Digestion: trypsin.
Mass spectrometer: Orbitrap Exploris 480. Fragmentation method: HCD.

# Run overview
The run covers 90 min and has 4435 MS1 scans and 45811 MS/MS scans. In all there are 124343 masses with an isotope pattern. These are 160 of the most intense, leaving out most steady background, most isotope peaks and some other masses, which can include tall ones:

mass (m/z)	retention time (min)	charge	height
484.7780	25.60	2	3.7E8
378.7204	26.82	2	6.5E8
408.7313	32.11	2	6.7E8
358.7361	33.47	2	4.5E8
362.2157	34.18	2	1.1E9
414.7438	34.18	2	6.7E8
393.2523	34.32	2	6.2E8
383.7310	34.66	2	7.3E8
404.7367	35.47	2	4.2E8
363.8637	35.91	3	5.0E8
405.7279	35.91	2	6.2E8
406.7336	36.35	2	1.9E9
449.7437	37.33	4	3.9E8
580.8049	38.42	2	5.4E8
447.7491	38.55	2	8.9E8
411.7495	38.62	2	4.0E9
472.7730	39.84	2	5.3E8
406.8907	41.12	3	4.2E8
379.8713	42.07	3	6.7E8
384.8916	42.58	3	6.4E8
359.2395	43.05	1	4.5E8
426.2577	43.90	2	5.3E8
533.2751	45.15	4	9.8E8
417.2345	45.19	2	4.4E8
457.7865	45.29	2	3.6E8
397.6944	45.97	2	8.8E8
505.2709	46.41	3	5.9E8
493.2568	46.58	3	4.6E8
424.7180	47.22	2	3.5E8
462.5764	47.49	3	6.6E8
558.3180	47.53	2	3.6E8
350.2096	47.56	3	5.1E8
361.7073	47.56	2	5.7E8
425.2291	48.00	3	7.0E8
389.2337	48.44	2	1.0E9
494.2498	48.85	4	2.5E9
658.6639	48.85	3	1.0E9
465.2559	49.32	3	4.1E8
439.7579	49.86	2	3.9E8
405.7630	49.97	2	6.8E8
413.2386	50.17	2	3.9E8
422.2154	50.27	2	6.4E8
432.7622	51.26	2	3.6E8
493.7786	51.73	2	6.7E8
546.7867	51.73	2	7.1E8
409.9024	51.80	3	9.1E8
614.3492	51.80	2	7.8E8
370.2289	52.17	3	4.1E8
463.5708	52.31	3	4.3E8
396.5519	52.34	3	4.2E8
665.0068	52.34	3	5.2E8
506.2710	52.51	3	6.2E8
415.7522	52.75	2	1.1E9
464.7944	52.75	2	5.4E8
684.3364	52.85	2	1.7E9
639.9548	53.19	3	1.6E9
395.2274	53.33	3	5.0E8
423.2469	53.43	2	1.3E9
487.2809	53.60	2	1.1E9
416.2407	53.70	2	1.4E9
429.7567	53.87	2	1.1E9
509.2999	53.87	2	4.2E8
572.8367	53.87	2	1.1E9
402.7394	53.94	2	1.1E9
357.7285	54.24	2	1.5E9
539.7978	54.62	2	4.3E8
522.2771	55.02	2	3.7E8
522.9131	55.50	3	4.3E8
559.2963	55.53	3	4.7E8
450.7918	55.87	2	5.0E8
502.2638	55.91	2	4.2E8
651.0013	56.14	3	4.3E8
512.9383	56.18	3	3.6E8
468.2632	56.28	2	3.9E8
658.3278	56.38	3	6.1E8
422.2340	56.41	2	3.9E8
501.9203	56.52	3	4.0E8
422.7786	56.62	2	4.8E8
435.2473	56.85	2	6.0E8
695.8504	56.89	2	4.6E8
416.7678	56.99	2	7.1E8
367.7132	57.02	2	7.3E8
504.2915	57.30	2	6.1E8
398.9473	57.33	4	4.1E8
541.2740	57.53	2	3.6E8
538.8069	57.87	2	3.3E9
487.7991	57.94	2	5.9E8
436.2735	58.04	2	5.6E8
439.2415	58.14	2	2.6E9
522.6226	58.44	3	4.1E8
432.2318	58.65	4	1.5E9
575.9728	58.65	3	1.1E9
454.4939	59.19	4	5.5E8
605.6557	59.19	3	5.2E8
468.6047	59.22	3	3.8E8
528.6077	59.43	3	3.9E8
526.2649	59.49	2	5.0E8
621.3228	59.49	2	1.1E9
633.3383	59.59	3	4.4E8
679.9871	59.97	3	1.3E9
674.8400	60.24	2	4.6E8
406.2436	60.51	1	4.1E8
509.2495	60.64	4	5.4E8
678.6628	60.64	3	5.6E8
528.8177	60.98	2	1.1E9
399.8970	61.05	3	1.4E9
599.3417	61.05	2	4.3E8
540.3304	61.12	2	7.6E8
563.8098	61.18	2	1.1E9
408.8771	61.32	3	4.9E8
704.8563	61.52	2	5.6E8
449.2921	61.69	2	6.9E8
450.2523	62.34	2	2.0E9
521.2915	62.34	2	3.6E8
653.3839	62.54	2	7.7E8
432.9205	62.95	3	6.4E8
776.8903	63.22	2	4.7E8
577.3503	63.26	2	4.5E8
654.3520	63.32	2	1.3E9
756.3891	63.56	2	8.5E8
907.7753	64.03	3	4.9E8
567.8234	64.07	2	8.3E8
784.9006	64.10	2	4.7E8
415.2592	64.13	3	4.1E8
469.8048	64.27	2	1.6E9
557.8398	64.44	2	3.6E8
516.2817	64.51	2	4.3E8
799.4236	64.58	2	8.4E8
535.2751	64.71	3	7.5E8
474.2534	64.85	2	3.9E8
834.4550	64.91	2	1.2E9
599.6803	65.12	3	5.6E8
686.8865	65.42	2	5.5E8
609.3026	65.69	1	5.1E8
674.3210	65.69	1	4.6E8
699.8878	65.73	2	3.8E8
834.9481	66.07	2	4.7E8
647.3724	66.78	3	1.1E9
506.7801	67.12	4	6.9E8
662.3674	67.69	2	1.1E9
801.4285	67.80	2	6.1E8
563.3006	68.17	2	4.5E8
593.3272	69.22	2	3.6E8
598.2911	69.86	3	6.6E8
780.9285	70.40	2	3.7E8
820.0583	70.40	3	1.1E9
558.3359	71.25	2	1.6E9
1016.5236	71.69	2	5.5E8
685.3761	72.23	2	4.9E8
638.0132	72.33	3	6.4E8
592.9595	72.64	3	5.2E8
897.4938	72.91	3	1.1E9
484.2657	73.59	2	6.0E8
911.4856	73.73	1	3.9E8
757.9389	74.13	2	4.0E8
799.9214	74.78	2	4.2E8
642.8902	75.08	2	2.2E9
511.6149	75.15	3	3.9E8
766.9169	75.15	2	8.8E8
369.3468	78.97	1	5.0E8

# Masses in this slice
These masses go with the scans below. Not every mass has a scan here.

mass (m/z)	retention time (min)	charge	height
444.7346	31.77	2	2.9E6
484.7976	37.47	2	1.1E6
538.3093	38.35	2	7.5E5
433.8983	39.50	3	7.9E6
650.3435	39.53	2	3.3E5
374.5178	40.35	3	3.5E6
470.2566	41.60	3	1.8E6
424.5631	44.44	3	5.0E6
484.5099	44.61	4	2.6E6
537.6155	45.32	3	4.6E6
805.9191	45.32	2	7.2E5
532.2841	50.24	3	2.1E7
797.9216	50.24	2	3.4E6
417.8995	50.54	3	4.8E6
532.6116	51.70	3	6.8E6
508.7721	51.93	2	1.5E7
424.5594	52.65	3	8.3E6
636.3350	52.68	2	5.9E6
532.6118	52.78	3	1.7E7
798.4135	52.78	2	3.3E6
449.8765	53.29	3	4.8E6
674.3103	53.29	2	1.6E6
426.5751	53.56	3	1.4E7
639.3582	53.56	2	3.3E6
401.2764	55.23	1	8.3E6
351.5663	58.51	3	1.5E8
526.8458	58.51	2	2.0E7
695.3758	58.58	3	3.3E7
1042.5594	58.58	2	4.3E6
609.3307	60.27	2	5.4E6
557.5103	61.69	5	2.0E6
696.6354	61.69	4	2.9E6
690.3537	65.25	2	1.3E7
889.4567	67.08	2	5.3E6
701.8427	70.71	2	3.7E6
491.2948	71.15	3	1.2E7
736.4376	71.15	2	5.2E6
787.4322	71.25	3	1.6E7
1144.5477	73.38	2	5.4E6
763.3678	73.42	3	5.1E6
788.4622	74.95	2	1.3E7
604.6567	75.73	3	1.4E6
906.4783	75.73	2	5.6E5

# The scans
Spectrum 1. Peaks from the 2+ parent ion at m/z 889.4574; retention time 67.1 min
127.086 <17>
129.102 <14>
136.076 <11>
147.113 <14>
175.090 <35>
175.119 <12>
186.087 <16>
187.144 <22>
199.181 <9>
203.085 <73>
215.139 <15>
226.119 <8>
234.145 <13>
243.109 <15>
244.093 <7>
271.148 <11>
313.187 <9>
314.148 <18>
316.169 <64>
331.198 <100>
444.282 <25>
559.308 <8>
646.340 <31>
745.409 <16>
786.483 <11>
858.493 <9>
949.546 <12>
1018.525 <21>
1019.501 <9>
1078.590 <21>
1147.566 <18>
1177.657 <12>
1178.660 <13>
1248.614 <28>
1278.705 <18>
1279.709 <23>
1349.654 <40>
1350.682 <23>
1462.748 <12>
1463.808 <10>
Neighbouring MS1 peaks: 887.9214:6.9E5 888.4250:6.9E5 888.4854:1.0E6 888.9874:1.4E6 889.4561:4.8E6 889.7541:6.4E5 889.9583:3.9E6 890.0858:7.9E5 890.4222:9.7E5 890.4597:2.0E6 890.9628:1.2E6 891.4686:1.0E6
Suggested sequence: AMLLTTEC[Carbamidomethyl]LVSDIPSK
Confidence in the match: confident
Peak assignments:
129.10,y1-H2O
147.11,y1
175.09,a2
187.14,int. LT-CO
203.09,b2
215.14,int. LT
234.15,y2
313.19,y3-H2O
316.17,b3
331.20,y3
444.28,y4
559.31,y5
646.34,y6
745.41,y7
858.49,y8
1018.53,y9
1147.57,y10
1248.61,y11
1349.65,y12
1462.75,y13

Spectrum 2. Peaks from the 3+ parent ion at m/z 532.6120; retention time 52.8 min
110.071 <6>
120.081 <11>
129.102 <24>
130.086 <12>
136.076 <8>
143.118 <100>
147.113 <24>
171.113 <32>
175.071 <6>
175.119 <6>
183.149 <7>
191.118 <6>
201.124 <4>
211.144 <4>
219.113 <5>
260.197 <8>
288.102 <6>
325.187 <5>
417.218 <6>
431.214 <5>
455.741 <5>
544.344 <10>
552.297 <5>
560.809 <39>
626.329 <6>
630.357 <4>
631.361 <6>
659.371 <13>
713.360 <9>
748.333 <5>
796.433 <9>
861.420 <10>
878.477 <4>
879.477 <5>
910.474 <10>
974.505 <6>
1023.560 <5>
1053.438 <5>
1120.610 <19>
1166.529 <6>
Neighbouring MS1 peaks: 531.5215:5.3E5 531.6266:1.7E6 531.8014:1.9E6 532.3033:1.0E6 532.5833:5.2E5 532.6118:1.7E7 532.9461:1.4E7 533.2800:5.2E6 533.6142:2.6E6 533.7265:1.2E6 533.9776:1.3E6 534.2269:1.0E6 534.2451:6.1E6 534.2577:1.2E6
Suggested sequence: AVSSMPLNHN[Deamidated]GNLIK
Confidence in the match: confident
Peak assignments:
110.07,immonium H
129.10,y1-H2O
130.09,y1-NH3
143.12,a2
147.11,y1
171.11,b2
175.07,int. SS
183.15,int. PL-CO
211.14,int. PL
260.20,y2
325.19,int. PLN
455.74,y8++
544.34,y5
552.30,y10-NH3++
560.81,y10++
626.33,y11++
659.37,y6
713.36,y13++
796.43,y7
910.47,y8
1023.56,y9
1120.61,y10

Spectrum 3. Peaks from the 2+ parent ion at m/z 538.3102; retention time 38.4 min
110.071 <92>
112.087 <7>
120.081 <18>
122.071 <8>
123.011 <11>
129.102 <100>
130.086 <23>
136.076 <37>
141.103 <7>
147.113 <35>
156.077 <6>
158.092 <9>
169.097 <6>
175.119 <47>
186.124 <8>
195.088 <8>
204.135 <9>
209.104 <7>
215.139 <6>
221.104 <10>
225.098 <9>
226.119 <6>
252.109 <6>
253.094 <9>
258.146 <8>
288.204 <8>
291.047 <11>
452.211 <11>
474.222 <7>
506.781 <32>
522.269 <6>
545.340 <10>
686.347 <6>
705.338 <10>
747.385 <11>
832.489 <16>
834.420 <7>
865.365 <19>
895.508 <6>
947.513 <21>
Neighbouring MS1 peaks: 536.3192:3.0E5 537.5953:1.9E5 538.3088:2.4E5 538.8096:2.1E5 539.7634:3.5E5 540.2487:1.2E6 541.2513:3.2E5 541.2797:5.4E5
Suggested sequence: KDSSIVVATR
Confidence in the match: probable
Peak assignments:
112.09,immonium R-NH3
158.09,y1-NH3
175.12,y1
226.12,b2-H2O
545.34,y5
832.49,y8
947.51,y9

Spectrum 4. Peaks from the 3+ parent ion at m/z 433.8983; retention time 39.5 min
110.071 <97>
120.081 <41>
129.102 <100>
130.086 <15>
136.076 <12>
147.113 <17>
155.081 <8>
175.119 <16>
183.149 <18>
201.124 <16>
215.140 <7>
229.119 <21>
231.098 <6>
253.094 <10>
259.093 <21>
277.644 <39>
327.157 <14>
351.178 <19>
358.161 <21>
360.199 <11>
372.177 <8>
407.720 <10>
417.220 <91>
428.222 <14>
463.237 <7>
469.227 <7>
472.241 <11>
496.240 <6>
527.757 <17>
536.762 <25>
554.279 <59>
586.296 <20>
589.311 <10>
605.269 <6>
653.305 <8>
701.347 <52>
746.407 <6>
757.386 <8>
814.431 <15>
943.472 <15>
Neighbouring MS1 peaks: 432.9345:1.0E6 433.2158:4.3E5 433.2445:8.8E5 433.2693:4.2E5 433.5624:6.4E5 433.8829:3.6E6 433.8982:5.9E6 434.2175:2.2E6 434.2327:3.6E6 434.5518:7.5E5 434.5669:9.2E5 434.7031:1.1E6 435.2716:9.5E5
Suggested sequence: KVEEIFHGQGR
Confidence in the match: confident
Peak assignments:
110.07,immonium H
120.08,immonium F
175.12,y1
201.12,int. VE-CO
229.12,int. VE
231.10,int. EE-CO
259.09,int. EE
277.64,y5++
351.18,y6++
358.16,int. VEE
360.20,y3
372.18,int. EEI
407.72,y7++
417.22,y4
428.22,parent-NH3+++
463.24,y8-H2O++
469.23,b4-NH3
472.24,y8++
527.76,y9-H2O++
536.76,y9++
554.28,y5
586.30,y10++
701.35,y6
746.41,b6
814.43,y7
943.47,y8

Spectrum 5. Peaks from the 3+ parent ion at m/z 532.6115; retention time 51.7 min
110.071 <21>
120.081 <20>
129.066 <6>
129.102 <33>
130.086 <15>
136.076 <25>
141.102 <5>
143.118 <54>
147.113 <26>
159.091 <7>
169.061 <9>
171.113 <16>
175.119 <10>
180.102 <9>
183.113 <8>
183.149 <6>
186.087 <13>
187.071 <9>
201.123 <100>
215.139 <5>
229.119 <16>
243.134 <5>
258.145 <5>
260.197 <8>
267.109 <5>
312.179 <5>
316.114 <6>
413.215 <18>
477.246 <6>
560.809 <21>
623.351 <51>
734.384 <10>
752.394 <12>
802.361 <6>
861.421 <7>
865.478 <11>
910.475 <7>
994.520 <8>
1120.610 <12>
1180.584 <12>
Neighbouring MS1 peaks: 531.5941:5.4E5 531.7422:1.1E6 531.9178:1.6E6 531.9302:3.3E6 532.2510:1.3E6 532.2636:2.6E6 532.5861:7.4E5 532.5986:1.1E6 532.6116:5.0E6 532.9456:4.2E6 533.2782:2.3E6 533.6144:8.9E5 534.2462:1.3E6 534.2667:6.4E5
The same precursor as scan 2. The peaks in common include that scan's b2, y1, y2, y8, y10 and y10++.
Suggested sequence: AVSSMPLNHN[Deamidated]GNLIK
Confidence in the match: possible
Competing matches: AVSSMPLN[Deamidated]HNGNLIK (unlikely); AVSSMPLNHNGN[Deamidated]LIK (unlikely)
These differ only in where the modification sits.
Peak assignments (first sequence):
110.07,immonium H
129.10,y1-H2O
130.09,y1-NH3
143.12,a2
147.11,y1
171.11,b2
258.15,b3
260.20,y2
560.81,y10++
910.48,y8
1120.61,y10

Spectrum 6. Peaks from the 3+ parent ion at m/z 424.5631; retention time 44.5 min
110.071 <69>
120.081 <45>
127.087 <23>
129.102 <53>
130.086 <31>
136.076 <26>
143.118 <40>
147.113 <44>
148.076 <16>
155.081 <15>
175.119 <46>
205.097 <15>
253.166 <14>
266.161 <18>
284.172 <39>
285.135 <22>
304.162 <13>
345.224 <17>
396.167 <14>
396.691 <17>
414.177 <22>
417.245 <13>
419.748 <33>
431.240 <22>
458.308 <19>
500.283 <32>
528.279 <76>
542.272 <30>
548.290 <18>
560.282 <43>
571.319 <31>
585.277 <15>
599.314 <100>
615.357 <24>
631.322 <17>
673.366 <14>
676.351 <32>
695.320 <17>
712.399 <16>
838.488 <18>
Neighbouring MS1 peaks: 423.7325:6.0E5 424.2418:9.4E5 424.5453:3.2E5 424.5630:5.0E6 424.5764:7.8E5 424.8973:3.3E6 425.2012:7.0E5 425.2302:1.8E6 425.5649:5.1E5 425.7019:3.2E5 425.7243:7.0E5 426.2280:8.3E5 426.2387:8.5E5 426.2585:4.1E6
Suggested sequence: LREEALEFHK
Confidence in the match: confident
Peak assignments:
110.07,immonium H
120.08,immonium F
127.09,b2-NH3++
129.10,y1-H2O
130.09,y1-NH3
147.11,y1
253.17,b2-NH3
266.16,y2-H2O
284.17,y2
285.14,int. FH
396.17,int. EFH-H2O
414.18,int. EFH
431.24,y3
500.28,a4
528.28,b4
542.27,y4-H2O
560.28,y4
571.32,a5
599.31,b5
673.37,y5
712.40,b6

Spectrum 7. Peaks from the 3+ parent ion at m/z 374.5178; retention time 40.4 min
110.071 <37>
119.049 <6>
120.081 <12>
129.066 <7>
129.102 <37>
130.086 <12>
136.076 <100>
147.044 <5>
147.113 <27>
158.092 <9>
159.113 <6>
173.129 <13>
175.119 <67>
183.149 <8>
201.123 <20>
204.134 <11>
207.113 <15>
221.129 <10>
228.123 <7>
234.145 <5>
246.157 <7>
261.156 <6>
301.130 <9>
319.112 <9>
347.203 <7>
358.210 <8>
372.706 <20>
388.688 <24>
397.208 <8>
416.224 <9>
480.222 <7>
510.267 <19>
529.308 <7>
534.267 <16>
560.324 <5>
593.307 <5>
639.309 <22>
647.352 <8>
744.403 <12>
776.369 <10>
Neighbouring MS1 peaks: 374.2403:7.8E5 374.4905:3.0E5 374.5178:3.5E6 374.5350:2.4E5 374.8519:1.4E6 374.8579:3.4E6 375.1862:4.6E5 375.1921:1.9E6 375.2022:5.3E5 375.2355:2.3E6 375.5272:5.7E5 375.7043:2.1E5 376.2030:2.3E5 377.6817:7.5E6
Suggested sequence: PTFHEYTAR
Confidence in the match: confident
Peak assignments:
110.07,immonium H
120.08,immonium F
136.08,immonium Y
158.09,y1-NH3
175.12,y1
246.16,y2
347.20,y3
388.69,y6++
510.27,y4
639.31,y5
776.37,y6
Probably co-isolated: YAGSPIHYSK (3+), giving y1 147.11, y2 234.15, y3 397.21, y4 534.27, y5 647.35, y6 744.40

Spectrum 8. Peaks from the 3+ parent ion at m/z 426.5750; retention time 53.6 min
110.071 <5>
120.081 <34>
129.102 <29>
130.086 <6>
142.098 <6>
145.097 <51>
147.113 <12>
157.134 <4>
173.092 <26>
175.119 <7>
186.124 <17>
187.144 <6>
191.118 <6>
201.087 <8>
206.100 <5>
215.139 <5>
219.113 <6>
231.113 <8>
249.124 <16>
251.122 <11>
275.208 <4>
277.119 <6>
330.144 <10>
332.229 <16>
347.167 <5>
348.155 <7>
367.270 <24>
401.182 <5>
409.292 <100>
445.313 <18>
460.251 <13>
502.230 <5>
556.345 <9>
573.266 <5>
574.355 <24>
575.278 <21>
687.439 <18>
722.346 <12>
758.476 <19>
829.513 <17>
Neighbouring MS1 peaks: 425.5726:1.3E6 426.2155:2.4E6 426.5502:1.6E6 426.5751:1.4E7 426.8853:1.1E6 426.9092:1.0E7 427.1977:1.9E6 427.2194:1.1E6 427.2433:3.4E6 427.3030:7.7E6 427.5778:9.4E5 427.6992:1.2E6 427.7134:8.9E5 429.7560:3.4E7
Suggested sequence: TAEFAAIEIGKK
Confidence in the match: confident
Peak assignments:
120.08,immonium F
129.10,y1-H2O
130.09,y1-NH3
145.10,a2
147.11,y1
173.09,b2
186.12,int. GK
191.12,int. FA-CO
201.09,int. AE
219.11,int. FA
249.12,int. EF-CO
275.21,y2
277.12,int. EF
330.14,int. AEF-H2O
332.23,y3
348.16,int. AEF
445.31,y4
502.23,b5-H2O
556.35,y5-H2O
573.27,b6-H2O
574.36,y5
687.44,y6
758.48,y7
829.51,y8

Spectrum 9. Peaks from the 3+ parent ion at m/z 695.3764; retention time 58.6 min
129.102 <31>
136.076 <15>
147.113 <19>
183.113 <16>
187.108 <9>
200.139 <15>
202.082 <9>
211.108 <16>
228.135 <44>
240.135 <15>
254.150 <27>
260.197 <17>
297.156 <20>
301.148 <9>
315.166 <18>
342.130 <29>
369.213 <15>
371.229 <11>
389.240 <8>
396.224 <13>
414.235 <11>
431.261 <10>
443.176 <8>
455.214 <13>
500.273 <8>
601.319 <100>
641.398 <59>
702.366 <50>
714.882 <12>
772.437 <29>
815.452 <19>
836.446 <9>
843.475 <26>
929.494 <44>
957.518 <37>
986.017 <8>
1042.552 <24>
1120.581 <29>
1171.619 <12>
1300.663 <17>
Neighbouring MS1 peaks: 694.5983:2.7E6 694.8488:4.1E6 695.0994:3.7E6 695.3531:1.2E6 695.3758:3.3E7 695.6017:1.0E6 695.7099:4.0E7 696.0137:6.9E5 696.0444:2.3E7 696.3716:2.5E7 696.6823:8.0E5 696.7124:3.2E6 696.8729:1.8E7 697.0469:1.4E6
Suggested sequence: INSVIEKEEINLTPDEIK
Confidence in the match: confident
Peak assignments:
129.10,y1-H2O
147.11,y1
187.11,int. SV
200.14,a2
202.08,int. NS
211.11,b2-NH3
228.14,b2
260.20,y2
297.16,b3-H2O
301.15,int. NSV
315.17,b3
342.13,int. PDE
371.23,y3-H2O
389.24,y3
396.22,b4-H2O
414.24,b4
443.18,int. TPDE
455.21,int. PDEI
500.27,int. IEKE
601.32,y5
702.37,y6
714.88,y12++
815.45,y7
929.49,y8
986.02,y17++
1171.62,y10
1300.66,y11

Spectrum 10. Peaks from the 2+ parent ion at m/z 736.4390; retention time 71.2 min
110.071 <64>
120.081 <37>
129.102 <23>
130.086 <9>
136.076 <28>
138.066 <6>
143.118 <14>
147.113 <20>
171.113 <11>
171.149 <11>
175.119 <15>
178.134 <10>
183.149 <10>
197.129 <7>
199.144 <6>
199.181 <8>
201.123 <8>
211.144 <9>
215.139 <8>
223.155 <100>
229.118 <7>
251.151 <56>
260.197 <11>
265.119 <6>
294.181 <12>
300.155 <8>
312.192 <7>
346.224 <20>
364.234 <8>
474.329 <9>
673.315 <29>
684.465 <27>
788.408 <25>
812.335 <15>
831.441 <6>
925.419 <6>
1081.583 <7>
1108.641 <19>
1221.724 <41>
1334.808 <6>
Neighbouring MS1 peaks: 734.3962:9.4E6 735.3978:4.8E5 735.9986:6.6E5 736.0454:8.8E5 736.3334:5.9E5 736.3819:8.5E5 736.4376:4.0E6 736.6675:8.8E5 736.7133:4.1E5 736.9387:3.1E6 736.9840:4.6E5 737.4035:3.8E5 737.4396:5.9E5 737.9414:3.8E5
Suggested sequence: HIIGGFYPLTLLK
Confidence in the match: confident
Peak assignments:
110.07,immonium H
120.08,immonium F
129.10,y1-H2O
130.09,y1-NH3
136.08,immonium Y
143.12,int. IG-CO
147.11,y1
171.11,int. IG
183.15,int. PL-CO
197.13,int. LT-H2O
211.14,int. PL
215.14,int. LT
223.16,a2
251.15,b2
260.20,y2
294.18,int. PLT-H2O
312.19,int. PLT
346.22,b3-H2O
364.23,b3
474.33,y4
684.47,y6
788.41,b7
1081.58,b10-H2O
1108.64,y10
1221.72,y11
1334.81,y12

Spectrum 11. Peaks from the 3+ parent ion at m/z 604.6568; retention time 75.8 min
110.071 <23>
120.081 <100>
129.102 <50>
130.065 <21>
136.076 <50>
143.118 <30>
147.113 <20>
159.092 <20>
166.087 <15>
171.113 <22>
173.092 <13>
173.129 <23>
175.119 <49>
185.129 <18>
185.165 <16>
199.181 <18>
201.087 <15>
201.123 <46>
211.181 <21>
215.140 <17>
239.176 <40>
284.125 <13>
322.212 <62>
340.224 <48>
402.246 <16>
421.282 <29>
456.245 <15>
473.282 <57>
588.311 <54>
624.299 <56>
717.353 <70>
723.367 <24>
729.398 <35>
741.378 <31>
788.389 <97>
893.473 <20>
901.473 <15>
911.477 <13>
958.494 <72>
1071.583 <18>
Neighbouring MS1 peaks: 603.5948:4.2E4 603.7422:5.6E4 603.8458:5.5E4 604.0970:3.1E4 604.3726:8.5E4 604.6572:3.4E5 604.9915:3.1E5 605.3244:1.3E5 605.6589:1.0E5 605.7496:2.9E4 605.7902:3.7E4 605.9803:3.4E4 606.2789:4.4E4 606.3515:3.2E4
Suggested sequence: PDASLGTVLGIAEDALNR
Confidence in the match: confident
Peak assignments:
143.12,int. LG-CO
171.11,int. LG
173.09,int. AE-CO
173.13,int. SL-CO
175.12,y1
185.13,int. IA
201.09,int. AE
201.12,int. SL
284.13,b3
402.25,y3
473.28,y4
588.31,y5
624.30,b7-H2O
717.35,y6
723.37,b8-H2O
741.38,b8
788.39,y7
893.47,b10-H2O
901.47,y8
911.48,b10
958.49,y9
1071.58,y10

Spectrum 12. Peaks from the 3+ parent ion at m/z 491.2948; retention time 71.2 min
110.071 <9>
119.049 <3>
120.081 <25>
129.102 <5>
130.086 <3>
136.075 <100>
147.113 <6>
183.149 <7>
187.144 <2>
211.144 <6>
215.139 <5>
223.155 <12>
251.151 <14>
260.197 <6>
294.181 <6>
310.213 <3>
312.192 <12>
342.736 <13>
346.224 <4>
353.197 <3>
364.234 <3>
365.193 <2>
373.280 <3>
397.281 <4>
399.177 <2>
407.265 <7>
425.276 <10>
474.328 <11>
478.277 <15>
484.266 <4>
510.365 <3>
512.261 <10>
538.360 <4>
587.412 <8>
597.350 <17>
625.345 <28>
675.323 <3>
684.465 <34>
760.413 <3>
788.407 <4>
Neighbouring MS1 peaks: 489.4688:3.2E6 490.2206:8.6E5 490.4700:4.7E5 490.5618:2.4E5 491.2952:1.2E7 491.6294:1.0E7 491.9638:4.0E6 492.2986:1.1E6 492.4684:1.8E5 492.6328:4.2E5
The same neutral mass as scan 10, at another charge and at about the same time. The peaks in common include scan 10's b2, b3, b7, y1, y2, y4 and y6.
Suggested sequence: HIIGGFYPLTLLK
Confidence in the match: confident
Peak assignments:
110.07,immonium H
120.08,immonium F
129.10,y1-H2O
130.09,y1-NH3
136.08,immonium Y
147.11,y1
183.15,int. PL-CO
187.14,y3++
211.14,int. PL
215.14,int. LT
223.16,a2
251.15,b2
260.20,y2
294.18,int. PLT-H2O
312.19,int. PLT
342.74,y6++
346.22,b3-H2O
364.23,b3
373.28,y3
425.28,int. PLTL
474.33,y4
478.28,b5
538.36,int. PLTLL
587.41,y5
597.35,a6
625.35,b6
684.47,y6
760.41,a7
788.41,b7

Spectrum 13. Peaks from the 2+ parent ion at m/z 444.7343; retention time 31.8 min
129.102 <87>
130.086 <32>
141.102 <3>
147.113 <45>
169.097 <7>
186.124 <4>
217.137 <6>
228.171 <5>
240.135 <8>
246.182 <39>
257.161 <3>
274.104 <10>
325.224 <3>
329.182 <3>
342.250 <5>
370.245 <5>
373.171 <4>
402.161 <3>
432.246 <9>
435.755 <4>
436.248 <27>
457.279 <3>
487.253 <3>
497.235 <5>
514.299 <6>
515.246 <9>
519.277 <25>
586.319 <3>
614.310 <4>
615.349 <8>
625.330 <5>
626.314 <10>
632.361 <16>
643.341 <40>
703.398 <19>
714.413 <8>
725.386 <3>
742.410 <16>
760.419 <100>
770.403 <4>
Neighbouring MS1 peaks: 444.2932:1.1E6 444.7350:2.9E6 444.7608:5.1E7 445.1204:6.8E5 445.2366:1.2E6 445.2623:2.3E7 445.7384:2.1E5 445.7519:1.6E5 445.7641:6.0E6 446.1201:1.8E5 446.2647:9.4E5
Suggested sequence: unknown
Several fragments fit a peptide of similar m/z: KGALSGEVK (2+), giving y1 147.11, b2 186.12, y2 246.18, b3 257.16, b4 370.25, y4 432.25, b5 457.28, b6 514.30, y5 519.28, y6 632.36, b7 643.34, y7 703.40, b8 742.41, y8 760.42

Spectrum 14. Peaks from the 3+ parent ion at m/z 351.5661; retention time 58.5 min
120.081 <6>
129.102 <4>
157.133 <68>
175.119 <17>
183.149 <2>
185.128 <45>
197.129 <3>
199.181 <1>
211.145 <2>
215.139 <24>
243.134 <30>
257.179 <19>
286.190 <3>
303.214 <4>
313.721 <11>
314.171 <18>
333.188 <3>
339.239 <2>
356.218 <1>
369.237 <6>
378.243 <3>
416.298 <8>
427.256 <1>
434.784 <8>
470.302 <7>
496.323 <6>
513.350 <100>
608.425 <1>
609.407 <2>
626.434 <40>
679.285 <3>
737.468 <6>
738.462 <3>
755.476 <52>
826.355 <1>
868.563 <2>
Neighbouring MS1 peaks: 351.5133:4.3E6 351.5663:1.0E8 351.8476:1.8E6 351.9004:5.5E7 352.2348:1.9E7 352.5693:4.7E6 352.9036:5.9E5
Suggested sequence: IALELPLKR
Confidence in the match: confident
Peak assignments:
157.13,a2
175.12,y1
183.15,int. LP-CO
185.13,b2
211.15,int. LP
215.14,int. LE-CO
243.13,int. LE
257.18,y4++
286.19,y2-NH3
303.21,y2
313.72,y5++
314.17,int. ALE
339.24,int. PLK
356.22,int. LEL
369.24,y6-H2O++
378.24,y6++
416.30,y3
427.26,b4
434.78,y7++
470.30,y8++
496.32,y4-NH3
513.35,y4
609.41,y5-NH3
626.43,y5
737.47,y6-H2O
755.48,y6
868.56,y7

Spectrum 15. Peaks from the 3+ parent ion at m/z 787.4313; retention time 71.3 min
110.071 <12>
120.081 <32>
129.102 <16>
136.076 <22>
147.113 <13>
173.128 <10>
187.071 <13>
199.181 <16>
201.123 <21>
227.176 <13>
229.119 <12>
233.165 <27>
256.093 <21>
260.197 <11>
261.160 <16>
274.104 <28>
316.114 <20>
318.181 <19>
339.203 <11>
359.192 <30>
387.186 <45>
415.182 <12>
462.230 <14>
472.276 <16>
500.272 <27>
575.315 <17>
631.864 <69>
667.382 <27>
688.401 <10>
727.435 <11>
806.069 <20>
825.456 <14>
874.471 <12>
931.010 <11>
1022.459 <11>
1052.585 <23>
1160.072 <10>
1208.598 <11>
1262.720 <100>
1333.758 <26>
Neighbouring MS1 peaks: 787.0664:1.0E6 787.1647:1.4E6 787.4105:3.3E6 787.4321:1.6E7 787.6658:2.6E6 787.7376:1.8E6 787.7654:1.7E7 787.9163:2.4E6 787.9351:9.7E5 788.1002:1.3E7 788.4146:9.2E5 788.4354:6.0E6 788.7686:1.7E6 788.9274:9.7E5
Suggested sequence: GTDIILGEEVAPLGGLHIIGTER
Confidence in the match: confident
Peak assignments:
110.07,immonium H
187.07,int. GE
199.18,int. II-CO
201.12,int. DI-CO
227.18,int. II
229.12,int. DI
256.09,b3-H2O
274.10,b3
316.11,int. GEE
339.20,int. APLG
359.19,a4
387.19,b4
415.18,int. GEEV
462.23,y4
472.28,a5
500.27,b5
575.32,y5
631.86,y12++
667.38,y13++
688.40,y6
825.46,y7
874.47,y17++
931.01,y18++
1052.59,y10
1262.72,y12
1333.76,y13

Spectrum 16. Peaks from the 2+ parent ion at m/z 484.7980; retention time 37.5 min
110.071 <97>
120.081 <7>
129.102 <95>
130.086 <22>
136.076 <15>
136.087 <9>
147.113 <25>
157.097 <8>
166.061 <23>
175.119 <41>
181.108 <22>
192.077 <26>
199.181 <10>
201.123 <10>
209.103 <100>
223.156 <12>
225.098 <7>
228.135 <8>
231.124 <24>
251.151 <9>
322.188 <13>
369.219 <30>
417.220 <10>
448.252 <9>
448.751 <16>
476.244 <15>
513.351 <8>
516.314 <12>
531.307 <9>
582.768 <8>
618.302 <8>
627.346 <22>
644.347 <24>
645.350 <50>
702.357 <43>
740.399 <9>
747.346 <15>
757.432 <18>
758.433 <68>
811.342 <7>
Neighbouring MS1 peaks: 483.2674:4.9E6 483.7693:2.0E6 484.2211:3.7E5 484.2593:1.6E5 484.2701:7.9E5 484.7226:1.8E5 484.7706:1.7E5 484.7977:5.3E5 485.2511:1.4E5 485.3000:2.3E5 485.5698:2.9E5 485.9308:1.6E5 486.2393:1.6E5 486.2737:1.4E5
Suggested sequence: VEQVLKPR
Confidence in the match: possible
Competing matches: LRPAEVGVK (unlikely)
More than one sequence is compatible with the scan.
Peak assignments (first sequence):
175.12,y1
201.12,a2
513.35,y4
Probably co-isolated: AHINLGNAR (2+), giving b2 209.10, b3 322.19, y4 417.22, y6 644.35, y7 757.43

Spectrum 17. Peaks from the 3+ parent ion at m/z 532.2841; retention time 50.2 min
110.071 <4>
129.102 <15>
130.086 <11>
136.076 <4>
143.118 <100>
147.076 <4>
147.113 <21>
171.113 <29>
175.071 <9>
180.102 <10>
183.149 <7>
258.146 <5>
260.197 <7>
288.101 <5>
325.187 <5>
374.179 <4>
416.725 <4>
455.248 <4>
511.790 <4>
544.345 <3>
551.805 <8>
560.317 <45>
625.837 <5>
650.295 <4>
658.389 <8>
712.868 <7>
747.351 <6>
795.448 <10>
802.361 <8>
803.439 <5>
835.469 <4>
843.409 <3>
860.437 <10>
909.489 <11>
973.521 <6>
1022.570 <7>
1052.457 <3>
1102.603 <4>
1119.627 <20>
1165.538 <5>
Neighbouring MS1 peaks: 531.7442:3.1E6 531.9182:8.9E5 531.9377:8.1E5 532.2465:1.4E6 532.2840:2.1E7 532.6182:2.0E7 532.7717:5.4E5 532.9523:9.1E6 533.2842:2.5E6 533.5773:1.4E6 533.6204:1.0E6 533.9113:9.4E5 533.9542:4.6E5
Against scan 2, the neutral mass is about 0.98 Da lighter. The peaks in common include that scan's b2, y1, y2 and y5. Moved by the same mass, divided by the ion's charge: that scan's y6 to 658.39, y7 to 795.45, y8 to 909.49, y8++ to 455.25, y9 to 1022.57.
Suggested sequence: AVSSMPLNHNGNLIK
Confidence in the match: confident
Peak assignments:
110.07,immonium H
129.10,y1-H2O
130.09,y1-NH3
143.12,a2
147.08,int. SS-CO
147.11,y1
171.11,b2
175.07,int. SS
258.15,b3
260.20,y2
325.19,int. PLN
455.25,y8++
511.79,y9++
544.35,y5
551.81,y10-NH3++
560.32,y10++
625.84,y11++
658.39,y6
712.87,y13++
795.45,y7
909.49,y8
1022.57,y9
1102.60,y10-NH3
1119.63,y10

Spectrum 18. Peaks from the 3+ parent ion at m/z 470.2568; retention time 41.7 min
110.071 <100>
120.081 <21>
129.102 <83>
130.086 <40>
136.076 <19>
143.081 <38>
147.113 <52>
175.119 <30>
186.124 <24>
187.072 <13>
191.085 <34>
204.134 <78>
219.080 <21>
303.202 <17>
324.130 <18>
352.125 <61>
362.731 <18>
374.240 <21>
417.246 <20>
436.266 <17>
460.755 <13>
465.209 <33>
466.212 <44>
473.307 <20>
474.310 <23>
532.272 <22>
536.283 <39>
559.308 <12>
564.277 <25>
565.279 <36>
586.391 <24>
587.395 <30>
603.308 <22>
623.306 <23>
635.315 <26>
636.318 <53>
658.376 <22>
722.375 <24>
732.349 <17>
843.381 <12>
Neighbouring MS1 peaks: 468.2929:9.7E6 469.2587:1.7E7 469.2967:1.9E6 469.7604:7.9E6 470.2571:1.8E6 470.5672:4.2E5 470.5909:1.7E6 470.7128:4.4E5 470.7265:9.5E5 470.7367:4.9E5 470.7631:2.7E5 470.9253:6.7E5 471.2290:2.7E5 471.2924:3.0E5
Suggested sequence: KGHIIQEADIER
Confidence in the match: confident
Peak assignments:
110.07,immonium H
175.12,y1
186.12,b2
417.25,y3
436.27,b4
532.27,y4
603.31,y5
732.35,y6
843.38,y7-NH3

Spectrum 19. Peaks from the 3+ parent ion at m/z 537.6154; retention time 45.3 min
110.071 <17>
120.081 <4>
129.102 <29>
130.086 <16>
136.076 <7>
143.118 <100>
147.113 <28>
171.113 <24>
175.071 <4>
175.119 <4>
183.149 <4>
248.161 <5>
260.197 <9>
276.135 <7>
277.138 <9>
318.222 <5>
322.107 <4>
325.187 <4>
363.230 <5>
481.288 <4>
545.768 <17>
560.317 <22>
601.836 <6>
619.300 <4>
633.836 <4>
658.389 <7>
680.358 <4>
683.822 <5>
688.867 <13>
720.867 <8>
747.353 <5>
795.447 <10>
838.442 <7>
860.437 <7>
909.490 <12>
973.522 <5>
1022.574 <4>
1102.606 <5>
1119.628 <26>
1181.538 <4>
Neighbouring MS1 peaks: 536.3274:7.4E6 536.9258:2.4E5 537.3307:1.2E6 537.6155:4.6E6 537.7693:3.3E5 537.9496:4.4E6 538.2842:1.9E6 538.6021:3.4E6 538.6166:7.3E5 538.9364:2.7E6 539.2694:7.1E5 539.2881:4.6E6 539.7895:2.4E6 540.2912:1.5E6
Against scan 17, this peptide measures about 15.99 Da heavier. The peaks in common include that scan's y1, y2, y6, y7, y8, y9, y10 and y10++. Shifted by that mass, divided by the ion's charge: that scan's y11++ to 633.84, y13++ to 720.87.
Suggested sequence: AVSSM[Oxidation]PLNHNGNLIK
Confidence in the match: confident
Peak assignments:
110.07,immonium H
129.10,y1-H2O
130.09,y1-NH3
143.12,a2
147.11,y1
171.11,b2
175.07,int. SS
260.20,y2
322.11,int. SSM[Oxidation]
325.19,int. PLN
560.32,y10++
601.84,y11-CH4SO++
633.84,y11++
658.39,y6
688.87,y13-CH4SO++
720.87,y13++
795.45,y7
909.49,y8
1022.57,y9
1102.61,y10-NH3
1119.63,y10

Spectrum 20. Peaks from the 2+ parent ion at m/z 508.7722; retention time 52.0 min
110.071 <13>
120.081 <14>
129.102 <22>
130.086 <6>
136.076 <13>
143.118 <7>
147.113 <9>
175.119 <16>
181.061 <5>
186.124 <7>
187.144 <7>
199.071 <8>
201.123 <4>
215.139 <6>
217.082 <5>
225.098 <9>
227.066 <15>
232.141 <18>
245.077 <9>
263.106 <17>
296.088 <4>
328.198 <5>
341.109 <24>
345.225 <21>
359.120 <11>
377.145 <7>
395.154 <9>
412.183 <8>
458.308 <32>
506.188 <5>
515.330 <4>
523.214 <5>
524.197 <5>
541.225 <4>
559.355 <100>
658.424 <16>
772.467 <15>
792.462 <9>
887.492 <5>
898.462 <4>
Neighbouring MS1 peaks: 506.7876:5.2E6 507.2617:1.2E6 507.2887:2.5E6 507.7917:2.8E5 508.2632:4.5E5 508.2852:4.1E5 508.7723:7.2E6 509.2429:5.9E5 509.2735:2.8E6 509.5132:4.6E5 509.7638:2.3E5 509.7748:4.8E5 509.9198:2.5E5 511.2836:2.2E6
Suggested sequence: EDNVTLLGR
Confidence in the match: confident
Peak assignments:
175.12,y1
187.14,int. TL-CO
201.12,int. VT
215.14,int. TL
217.08,a2
227.07,b2-H2O
232.14,y2
245.08,b2
328.20,y3-NH3
341.11,b3-H2O
345.23,y3
359.12,b3
458.31,y4
541.23,b5-H2O
559.36,y5
658.42,y6
772.47,y7
887.49,y8

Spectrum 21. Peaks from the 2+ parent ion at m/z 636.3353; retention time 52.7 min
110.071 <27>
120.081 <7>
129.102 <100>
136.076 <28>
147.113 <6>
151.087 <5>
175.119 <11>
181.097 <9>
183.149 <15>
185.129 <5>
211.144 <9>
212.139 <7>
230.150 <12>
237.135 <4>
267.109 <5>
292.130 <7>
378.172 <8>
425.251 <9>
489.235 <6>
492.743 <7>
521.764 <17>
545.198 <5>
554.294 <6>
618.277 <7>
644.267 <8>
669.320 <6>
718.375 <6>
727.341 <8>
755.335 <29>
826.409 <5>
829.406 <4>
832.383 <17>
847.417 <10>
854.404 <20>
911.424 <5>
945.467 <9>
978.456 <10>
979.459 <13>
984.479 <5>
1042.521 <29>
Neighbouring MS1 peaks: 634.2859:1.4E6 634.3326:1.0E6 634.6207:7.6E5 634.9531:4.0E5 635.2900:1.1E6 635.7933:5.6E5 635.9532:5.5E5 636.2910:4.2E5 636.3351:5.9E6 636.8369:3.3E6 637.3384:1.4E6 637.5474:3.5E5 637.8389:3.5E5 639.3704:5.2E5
Suggested sequence: KTPLYDEHVGL
Confidence in the match: confident
Peak assignments:
110.07,immonium H
136.08,immonium Y
212.14,b2-H2O
230.15,b2
425.25,y4
489.24,int. PLYD
492.74,b8++
521.76,y9++
545.20,int. YDEH
554.29,y5
618.28,int. PLYDE
669.32,y6
718.38,b6
755.34,int. PLYDEH
829.41,b7-H2O
832.38,y7
847.42,b7
945.47,y8
984.48,b8
1042.52,y9

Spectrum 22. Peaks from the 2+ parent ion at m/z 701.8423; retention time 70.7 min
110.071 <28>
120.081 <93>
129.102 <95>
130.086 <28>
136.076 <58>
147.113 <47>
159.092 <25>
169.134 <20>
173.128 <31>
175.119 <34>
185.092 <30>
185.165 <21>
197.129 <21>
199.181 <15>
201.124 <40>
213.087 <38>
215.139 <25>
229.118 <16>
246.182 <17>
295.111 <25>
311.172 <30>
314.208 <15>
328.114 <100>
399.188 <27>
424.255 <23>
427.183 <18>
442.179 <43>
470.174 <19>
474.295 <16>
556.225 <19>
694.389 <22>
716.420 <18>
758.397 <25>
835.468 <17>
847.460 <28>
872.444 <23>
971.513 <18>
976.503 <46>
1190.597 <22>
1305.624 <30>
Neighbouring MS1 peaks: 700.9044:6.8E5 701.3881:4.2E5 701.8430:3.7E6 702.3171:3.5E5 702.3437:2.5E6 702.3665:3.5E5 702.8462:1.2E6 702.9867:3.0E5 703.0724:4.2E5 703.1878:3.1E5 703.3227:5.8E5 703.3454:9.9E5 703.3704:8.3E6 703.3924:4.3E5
Suggested sequence: PDDVEMLEDLVK
Confidence in the match: confident
Peak assignments:
129.10,y1-H2O
130.09,y1-NH3
147.11,y1
185.09,a2
213.09,b2
246.18,y2
328.11,b3
399.19,a4
427.18,b4
474.30,y4
556.23,b5
716.42,y6
847.46,y7
976.50,y8
1190.60,y10
1305.62,y11

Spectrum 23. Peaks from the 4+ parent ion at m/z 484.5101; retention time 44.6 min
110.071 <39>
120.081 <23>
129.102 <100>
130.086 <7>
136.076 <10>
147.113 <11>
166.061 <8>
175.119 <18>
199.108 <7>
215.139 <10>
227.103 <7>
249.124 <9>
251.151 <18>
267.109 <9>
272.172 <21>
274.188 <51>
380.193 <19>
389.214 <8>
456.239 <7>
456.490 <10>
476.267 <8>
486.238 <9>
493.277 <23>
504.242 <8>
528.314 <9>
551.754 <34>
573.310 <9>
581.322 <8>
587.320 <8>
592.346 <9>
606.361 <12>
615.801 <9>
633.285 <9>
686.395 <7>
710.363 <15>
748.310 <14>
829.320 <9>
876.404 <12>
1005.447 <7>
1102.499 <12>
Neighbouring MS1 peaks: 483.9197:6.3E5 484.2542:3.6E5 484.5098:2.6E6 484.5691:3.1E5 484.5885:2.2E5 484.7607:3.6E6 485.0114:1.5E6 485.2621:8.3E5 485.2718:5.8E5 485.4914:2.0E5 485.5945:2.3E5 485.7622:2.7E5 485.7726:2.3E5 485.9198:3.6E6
Suggested sequence: LHELLVKPEKDEDDVR
Confidence in the match: confident
Peak assignments:
110.07,immonium H
175.12,y1
199.11,int. PE-CO
227.10,int. PE
251.15,b2
267.11,int. HE
274.19,y2
380.19,b3
389.21,y3
456.24,y15++++
456.49,y15++++ isotope
493.28,b4
504.24,y4
551.75,y9++
606.36,b5
615.80,y10++
633.29,y5
748.31,y6
876.40,y7
1005.45,y8
1102.50,y9

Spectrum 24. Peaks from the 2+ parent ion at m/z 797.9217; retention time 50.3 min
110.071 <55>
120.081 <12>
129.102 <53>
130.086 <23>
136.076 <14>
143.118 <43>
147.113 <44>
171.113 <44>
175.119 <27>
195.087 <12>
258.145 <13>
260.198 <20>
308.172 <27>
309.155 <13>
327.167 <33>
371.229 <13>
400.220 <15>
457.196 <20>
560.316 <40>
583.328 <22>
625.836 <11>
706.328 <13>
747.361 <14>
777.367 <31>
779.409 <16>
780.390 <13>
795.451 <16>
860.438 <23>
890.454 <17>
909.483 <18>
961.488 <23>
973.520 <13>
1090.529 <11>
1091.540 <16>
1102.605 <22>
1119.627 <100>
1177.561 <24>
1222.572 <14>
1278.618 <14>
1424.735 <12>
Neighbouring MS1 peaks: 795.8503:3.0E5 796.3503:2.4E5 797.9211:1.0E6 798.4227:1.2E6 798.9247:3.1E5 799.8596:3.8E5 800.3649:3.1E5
The same neutral mass as scan 17, in a different charge state and at about the same time. The peaks in common include scan 17's b3, y1, y2, y7, y8, y10, y10++ and y11++.
Suggested sequence: AVSSMPLNHNGNLIK
Confidence in the match: confident
Peak assignments:
110.07,immonium H
129.10,y1-H2O
130.09,y1-NH3
143.12,a2
147.11,y1
171.11,b2
258.15,b3
260.20,y2
327.17,b4-H2O
560.32,y10++
625.84,y11++
795.45,y7
909.48,y8
1102.61,y10-NH3
1119.63,y10
1222.57,b12
1424.74,y13

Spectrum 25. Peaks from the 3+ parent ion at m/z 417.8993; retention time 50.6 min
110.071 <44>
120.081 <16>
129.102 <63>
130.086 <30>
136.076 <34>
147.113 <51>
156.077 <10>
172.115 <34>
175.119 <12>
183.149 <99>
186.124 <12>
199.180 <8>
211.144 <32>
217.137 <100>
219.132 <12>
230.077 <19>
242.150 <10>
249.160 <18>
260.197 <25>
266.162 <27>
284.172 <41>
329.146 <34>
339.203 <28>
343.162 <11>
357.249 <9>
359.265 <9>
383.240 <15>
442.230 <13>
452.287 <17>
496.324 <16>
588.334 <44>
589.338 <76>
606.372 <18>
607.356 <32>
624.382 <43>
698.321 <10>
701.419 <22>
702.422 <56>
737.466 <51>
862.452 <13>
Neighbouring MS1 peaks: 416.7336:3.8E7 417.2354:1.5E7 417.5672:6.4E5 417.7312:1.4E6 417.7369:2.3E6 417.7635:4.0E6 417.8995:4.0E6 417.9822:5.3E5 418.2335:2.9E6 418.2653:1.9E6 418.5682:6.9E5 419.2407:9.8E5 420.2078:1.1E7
Suggested sequence: LYLDETELKK
Confidence in the match: possible
Peak assignments:
129.10,y1-H2O
130.09,y1-NH3
136.08,immonium Y
147.11,y1
249.16,a2
862.45,y7

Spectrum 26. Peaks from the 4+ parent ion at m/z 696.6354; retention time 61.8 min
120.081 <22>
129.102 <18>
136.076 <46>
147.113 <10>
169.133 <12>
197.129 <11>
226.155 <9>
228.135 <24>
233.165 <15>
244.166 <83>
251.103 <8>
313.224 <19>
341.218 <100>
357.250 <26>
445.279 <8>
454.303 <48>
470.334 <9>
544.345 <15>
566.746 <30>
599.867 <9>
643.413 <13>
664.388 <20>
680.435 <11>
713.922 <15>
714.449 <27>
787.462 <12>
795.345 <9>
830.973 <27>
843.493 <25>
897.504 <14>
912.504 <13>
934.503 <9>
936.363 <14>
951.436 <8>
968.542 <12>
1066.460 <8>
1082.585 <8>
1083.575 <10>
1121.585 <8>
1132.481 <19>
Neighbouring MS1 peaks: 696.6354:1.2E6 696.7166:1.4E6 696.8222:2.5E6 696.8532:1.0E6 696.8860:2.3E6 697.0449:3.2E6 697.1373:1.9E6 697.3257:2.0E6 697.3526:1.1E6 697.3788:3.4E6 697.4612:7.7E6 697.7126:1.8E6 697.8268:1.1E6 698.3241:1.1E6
Suggested sequence: KRPVYTGSAYSFVEIVSRPSLATVR
Confidence in the match: probable
Peak assignments:
120.08,immonium F
136.08,immonium Y
599.87,y11++
664.39,y12++
713.92,y13++
787.46,y14++
830.97,y15++
912.50,y16++

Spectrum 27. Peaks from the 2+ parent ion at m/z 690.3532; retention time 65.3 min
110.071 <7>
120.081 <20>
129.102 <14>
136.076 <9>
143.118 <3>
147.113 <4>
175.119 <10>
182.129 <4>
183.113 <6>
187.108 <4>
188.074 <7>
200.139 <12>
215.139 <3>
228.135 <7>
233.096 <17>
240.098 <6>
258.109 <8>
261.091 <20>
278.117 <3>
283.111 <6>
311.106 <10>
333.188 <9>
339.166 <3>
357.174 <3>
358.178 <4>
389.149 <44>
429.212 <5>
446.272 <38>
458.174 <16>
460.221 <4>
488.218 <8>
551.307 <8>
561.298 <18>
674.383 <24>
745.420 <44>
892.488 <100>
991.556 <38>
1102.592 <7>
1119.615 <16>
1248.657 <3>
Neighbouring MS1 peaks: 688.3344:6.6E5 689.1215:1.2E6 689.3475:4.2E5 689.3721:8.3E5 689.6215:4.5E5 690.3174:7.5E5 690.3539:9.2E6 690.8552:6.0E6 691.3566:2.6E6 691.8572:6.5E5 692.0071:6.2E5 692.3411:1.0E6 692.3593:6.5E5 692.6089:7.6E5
Suggested sequence: MEQVFALDIGTR
Confidence in the match: confident
Peak assignments:
120.08,immonium F
175.12,y1
200.14,int. QV-CO
228.14,int. QV
233.10,a2
240.10,int. EQ-H2O
258.11,int. EQ
261.09,b2
333.19,y3
339.17,int. EQV-H2O
357.17,int. EQV
389.15,b3
446.27,y4
460.22,a4
488.22,b4
551.31,y10-H2O++
561.30,y5
674.38,y6
745.42,y7
892.49,y8
991.56,y9
1102.59,y10-NH3
1119.62,y10
1248.66,y11

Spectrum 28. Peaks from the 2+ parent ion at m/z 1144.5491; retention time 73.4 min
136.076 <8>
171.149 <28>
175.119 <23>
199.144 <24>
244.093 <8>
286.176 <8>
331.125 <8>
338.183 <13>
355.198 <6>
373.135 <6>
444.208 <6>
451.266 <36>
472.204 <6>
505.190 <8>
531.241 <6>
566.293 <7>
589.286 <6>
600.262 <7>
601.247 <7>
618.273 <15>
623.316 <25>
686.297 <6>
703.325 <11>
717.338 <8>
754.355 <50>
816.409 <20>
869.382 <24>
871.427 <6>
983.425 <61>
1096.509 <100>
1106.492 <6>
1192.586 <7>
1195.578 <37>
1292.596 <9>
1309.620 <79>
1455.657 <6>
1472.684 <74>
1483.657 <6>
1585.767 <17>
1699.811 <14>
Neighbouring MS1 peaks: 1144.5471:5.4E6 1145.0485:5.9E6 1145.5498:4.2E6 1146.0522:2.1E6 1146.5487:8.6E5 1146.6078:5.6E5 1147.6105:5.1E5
Suggested sequence: VVSSSENLYNVLNDMGDLYR
Confidence in the match: confident
Peak assignments:
136.08,immonium Y
171.15,a2
175.12,y1
199.14,b2
244.09,int. EN
286.18,b3
331.13,int. SEN
338.18,y2
355.20,b4-H2O
444.21,int. SENL
451.27,y3
566.29,y4
589.29,b6
623.32,y5
686.30,b7-NH3
703.33,b7
754.36,y6
816.41,b8
869.38,y7
983.43,y8
1096.51,y9
1192.59,b11
1195.58,y10
1292.60,y11-NH3
1309.62,y11
1455.66,y12-NH3
1472.68,y12
1585.77,y13
1699.81,y14

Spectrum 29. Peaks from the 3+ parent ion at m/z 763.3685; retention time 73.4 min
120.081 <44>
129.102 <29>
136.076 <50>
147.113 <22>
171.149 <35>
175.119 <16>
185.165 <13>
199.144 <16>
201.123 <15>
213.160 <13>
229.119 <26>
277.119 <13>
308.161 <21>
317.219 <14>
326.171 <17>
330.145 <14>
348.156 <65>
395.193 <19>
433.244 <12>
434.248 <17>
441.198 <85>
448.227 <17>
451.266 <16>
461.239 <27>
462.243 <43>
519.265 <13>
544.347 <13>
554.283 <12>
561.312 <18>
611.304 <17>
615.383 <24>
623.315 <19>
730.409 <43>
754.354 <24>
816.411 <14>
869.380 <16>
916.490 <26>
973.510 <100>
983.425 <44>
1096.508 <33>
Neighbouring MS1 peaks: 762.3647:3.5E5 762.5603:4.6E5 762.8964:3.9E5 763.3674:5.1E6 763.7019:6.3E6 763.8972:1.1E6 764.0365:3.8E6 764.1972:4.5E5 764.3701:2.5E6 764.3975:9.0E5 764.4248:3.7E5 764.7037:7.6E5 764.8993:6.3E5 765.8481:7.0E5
The same neutral mass as scan 28, in a different charge state and at about the same time. The peaks in common include scan 28's b8, y1, y3, y5, y6, y7, y8 and y9.
Suggested sequence: VVSSSENLYNVLNDMGDLYR
Confidence in the match: probable
Peak assignments:
136.08,immonium Y
171.15,a2
175.12,y1
199.14,b2
451.27,y3
623.32,y5
754.35,y6
816.41,b8
869.38,y7
983.43,y8
1096.51,y9

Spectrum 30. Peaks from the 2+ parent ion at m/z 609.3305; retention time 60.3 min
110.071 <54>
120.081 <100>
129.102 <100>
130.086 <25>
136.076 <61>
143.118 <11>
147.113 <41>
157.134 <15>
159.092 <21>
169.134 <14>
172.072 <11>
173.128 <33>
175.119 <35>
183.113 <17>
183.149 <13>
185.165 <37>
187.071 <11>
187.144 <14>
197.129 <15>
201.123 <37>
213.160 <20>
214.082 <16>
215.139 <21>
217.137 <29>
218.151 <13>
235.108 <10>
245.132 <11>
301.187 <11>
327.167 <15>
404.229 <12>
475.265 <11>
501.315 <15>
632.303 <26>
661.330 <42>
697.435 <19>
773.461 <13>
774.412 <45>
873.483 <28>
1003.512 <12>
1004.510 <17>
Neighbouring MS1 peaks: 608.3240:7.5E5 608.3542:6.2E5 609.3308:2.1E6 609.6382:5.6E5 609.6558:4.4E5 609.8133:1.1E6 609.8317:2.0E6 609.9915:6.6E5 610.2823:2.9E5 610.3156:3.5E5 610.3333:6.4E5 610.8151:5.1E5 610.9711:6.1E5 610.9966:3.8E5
Suggested sequence: GSSLVLGEAWAK
Confidence in the match: confident
Peak assignments:
129.10,y1-H2O
130.09,y1-NH3
147.11,y1
159.09,immonium W
201.12,y2-NH3
214.08,b3-H2O
218.15,y2
327.17,b4-H2O
404.23,y3
475.27,y4
661.33,y6
774.41,y7
873.48,y8

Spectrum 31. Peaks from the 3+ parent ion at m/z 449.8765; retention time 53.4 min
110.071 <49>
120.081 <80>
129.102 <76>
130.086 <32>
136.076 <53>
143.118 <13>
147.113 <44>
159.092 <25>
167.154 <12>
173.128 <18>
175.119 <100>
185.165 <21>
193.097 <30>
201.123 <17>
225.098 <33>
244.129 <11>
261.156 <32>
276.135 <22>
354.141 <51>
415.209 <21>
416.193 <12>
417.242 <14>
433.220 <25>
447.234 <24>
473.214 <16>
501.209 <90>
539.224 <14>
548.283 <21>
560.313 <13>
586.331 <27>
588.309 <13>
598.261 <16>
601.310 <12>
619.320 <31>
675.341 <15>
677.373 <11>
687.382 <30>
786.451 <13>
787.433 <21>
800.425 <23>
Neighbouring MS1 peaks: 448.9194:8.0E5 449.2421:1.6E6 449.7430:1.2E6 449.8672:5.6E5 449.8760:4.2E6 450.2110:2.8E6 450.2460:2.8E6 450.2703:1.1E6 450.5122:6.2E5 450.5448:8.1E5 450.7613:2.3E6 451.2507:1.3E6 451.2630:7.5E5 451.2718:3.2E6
Suggested sequence: SHEFPMATWNK
Confidence in the match: confident
Peak assignments:
110.07,immonium H
120.08,immonium F
129.10,y1-H2O
130.09,y1-NH3
147.11,y1
159.09,immonium W
225.10,b2
244.13,y2-NH3
261.16,y2
354.14,b3
415.21,y7-H2O++
447.23,y3
473.21,a4
501.21,b4
548.28,y4
598.26,b5
601.31,y5-H2O
619.32,y5

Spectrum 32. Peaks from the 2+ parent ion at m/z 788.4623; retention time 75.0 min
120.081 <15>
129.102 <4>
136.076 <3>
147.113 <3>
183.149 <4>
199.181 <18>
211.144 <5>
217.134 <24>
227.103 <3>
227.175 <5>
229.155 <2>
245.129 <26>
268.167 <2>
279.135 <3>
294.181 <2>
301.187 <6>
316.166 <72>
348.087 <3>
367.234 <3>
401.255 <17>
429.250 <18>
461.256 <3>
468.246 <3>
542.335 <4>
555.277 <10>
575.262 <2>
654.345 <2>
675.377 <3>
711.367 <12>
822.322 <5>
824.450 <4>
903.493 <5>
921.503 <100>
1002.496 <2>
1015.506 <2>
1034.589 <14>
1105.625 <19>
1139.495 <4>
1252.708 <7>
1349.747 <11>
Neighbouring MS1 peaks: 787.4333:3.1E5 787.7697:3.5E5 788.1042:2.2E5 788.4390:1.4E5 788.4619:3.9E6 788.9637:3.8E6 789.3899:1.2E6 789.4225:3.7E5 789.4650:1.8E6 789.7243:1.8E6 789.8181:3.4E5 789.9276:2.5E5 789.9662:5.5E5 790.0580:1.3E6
Suggested sequence: IIPFALPIGVSSSFK
Confidence in the match: confident
Peak assignments:
120.08,immonium F
129.10,y1-H2O
147.11,y1
183.15,int. IP-CO
199.18,a2
211.14,int. IP
217.13,int. PF-CO
227.18,b2
245.13,int. PF
268.17,int. PIG
294.18,y2
316.17,int. PFA
367.23,int. PIGV
429.25,int. IPFA
461.26,y9++
468.25,y4
542.34,b5
555.28,y5
654.35,y6
675.38,y13++
711.37,y7
824.45,y8
903.49,y9-H2O
921.50,y9
1034.59,y10
1105.63,y11
1349.75,y13
Probably co-isolated: LAFAETGPVEVIGFLSC[Carbamidomethyl]GGC[Carbamidomethyl]PGK (3+), giving y3 301.19, y6 575.26, y8 822.32, b10 1015.51, y11 1139.50

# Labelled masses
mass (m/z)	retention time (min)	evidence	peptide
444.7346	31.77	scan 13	no label
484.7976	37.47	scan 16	VEQVLKPR (uncertain)
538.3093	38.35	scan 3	KDSSIVVATR
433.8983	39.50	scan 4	KVEEIFHGQGR
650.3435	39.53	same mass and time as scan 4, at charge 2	KVEEIFHGQGR
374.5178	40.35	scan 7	PTFHEYTAR
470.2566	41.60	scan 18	KGHIIQEADIER
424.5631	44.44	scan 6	LREEALEFHK
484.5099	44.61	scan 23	LHELLVKPEKDEDDVR
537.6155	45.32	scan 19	AVSSM[Oxidation]PLNHNGNLIK
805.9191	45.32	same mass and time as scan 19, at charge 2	AVSSM[Oxidation]PLNHNGNLIK
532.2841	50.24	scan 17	AVSSMPLNHNGNLIK
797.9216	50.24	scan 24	AVSSMPLNHNGNLIK
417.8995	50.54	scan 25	LYLDETELKK (uncertain)
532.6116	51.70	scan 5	AVSSMPLNHN[Deamidated]GNLIK (site uncertain)
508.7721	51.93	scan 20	EDNVTLLGR
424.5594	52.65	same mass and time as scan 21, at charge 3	KTPLYDEHVGL
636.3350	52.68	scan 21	KTPLYDEHVGL
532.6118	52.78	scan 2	AVSSMPLNHN[Deamidated]GNLIK
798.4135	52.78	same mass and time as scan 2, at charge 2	AVSSMPLNHN[Deamidated]GNLIK
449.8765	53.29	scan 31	SHEFPMATWNK
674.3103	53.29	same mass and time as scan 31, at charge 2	SHEFPMATWNK
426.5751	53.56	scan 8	TAEFAAIEIGKK
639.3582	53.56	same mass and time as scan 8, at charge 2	TAEFAAIEIGKK
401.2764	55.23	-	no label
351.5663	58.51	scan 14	IALELPLKR
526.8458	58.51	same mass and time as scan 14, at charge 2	IALELPLKR
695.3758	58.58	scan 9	INSVIEKEEINLTPDEIK
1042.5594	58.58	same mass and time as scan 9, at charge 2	INSVIEKEEINLTPDEIK
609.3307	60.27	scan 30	GSSLVLGEAWAK
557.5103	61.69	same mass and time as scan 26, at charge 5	KRPVYTGSAYSFVEIVSRPSLATVR
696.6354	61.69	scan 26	KRPVYTGSAYSFVEIVSRPSLATVR
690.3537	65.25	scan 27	MEQVFALDIGTR
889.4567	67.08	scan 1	AMLLTTEC[Carbamidomethyl]LVSDIPSK
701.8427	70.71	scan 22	PDDVEMLEDLVK
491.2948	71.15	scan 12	HIIGGFYPLTLLK
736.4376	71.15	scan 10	HIIGGFYPLTLLK
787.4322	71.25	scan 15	GTDIILGEEVAPLGGLHIIGTER
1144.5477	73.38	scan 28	VVSSSENLYNVLNDMGDLYR
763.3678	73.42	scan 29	VVSSSENLYNVLNDMGDLYR
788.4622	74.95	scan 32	IIPFALPIGVSSSFK
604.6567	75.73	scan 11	PDASLGTVLGIAEDALNR
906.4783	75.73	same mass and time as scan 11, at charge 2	PDASLGTVLGIAEDALNR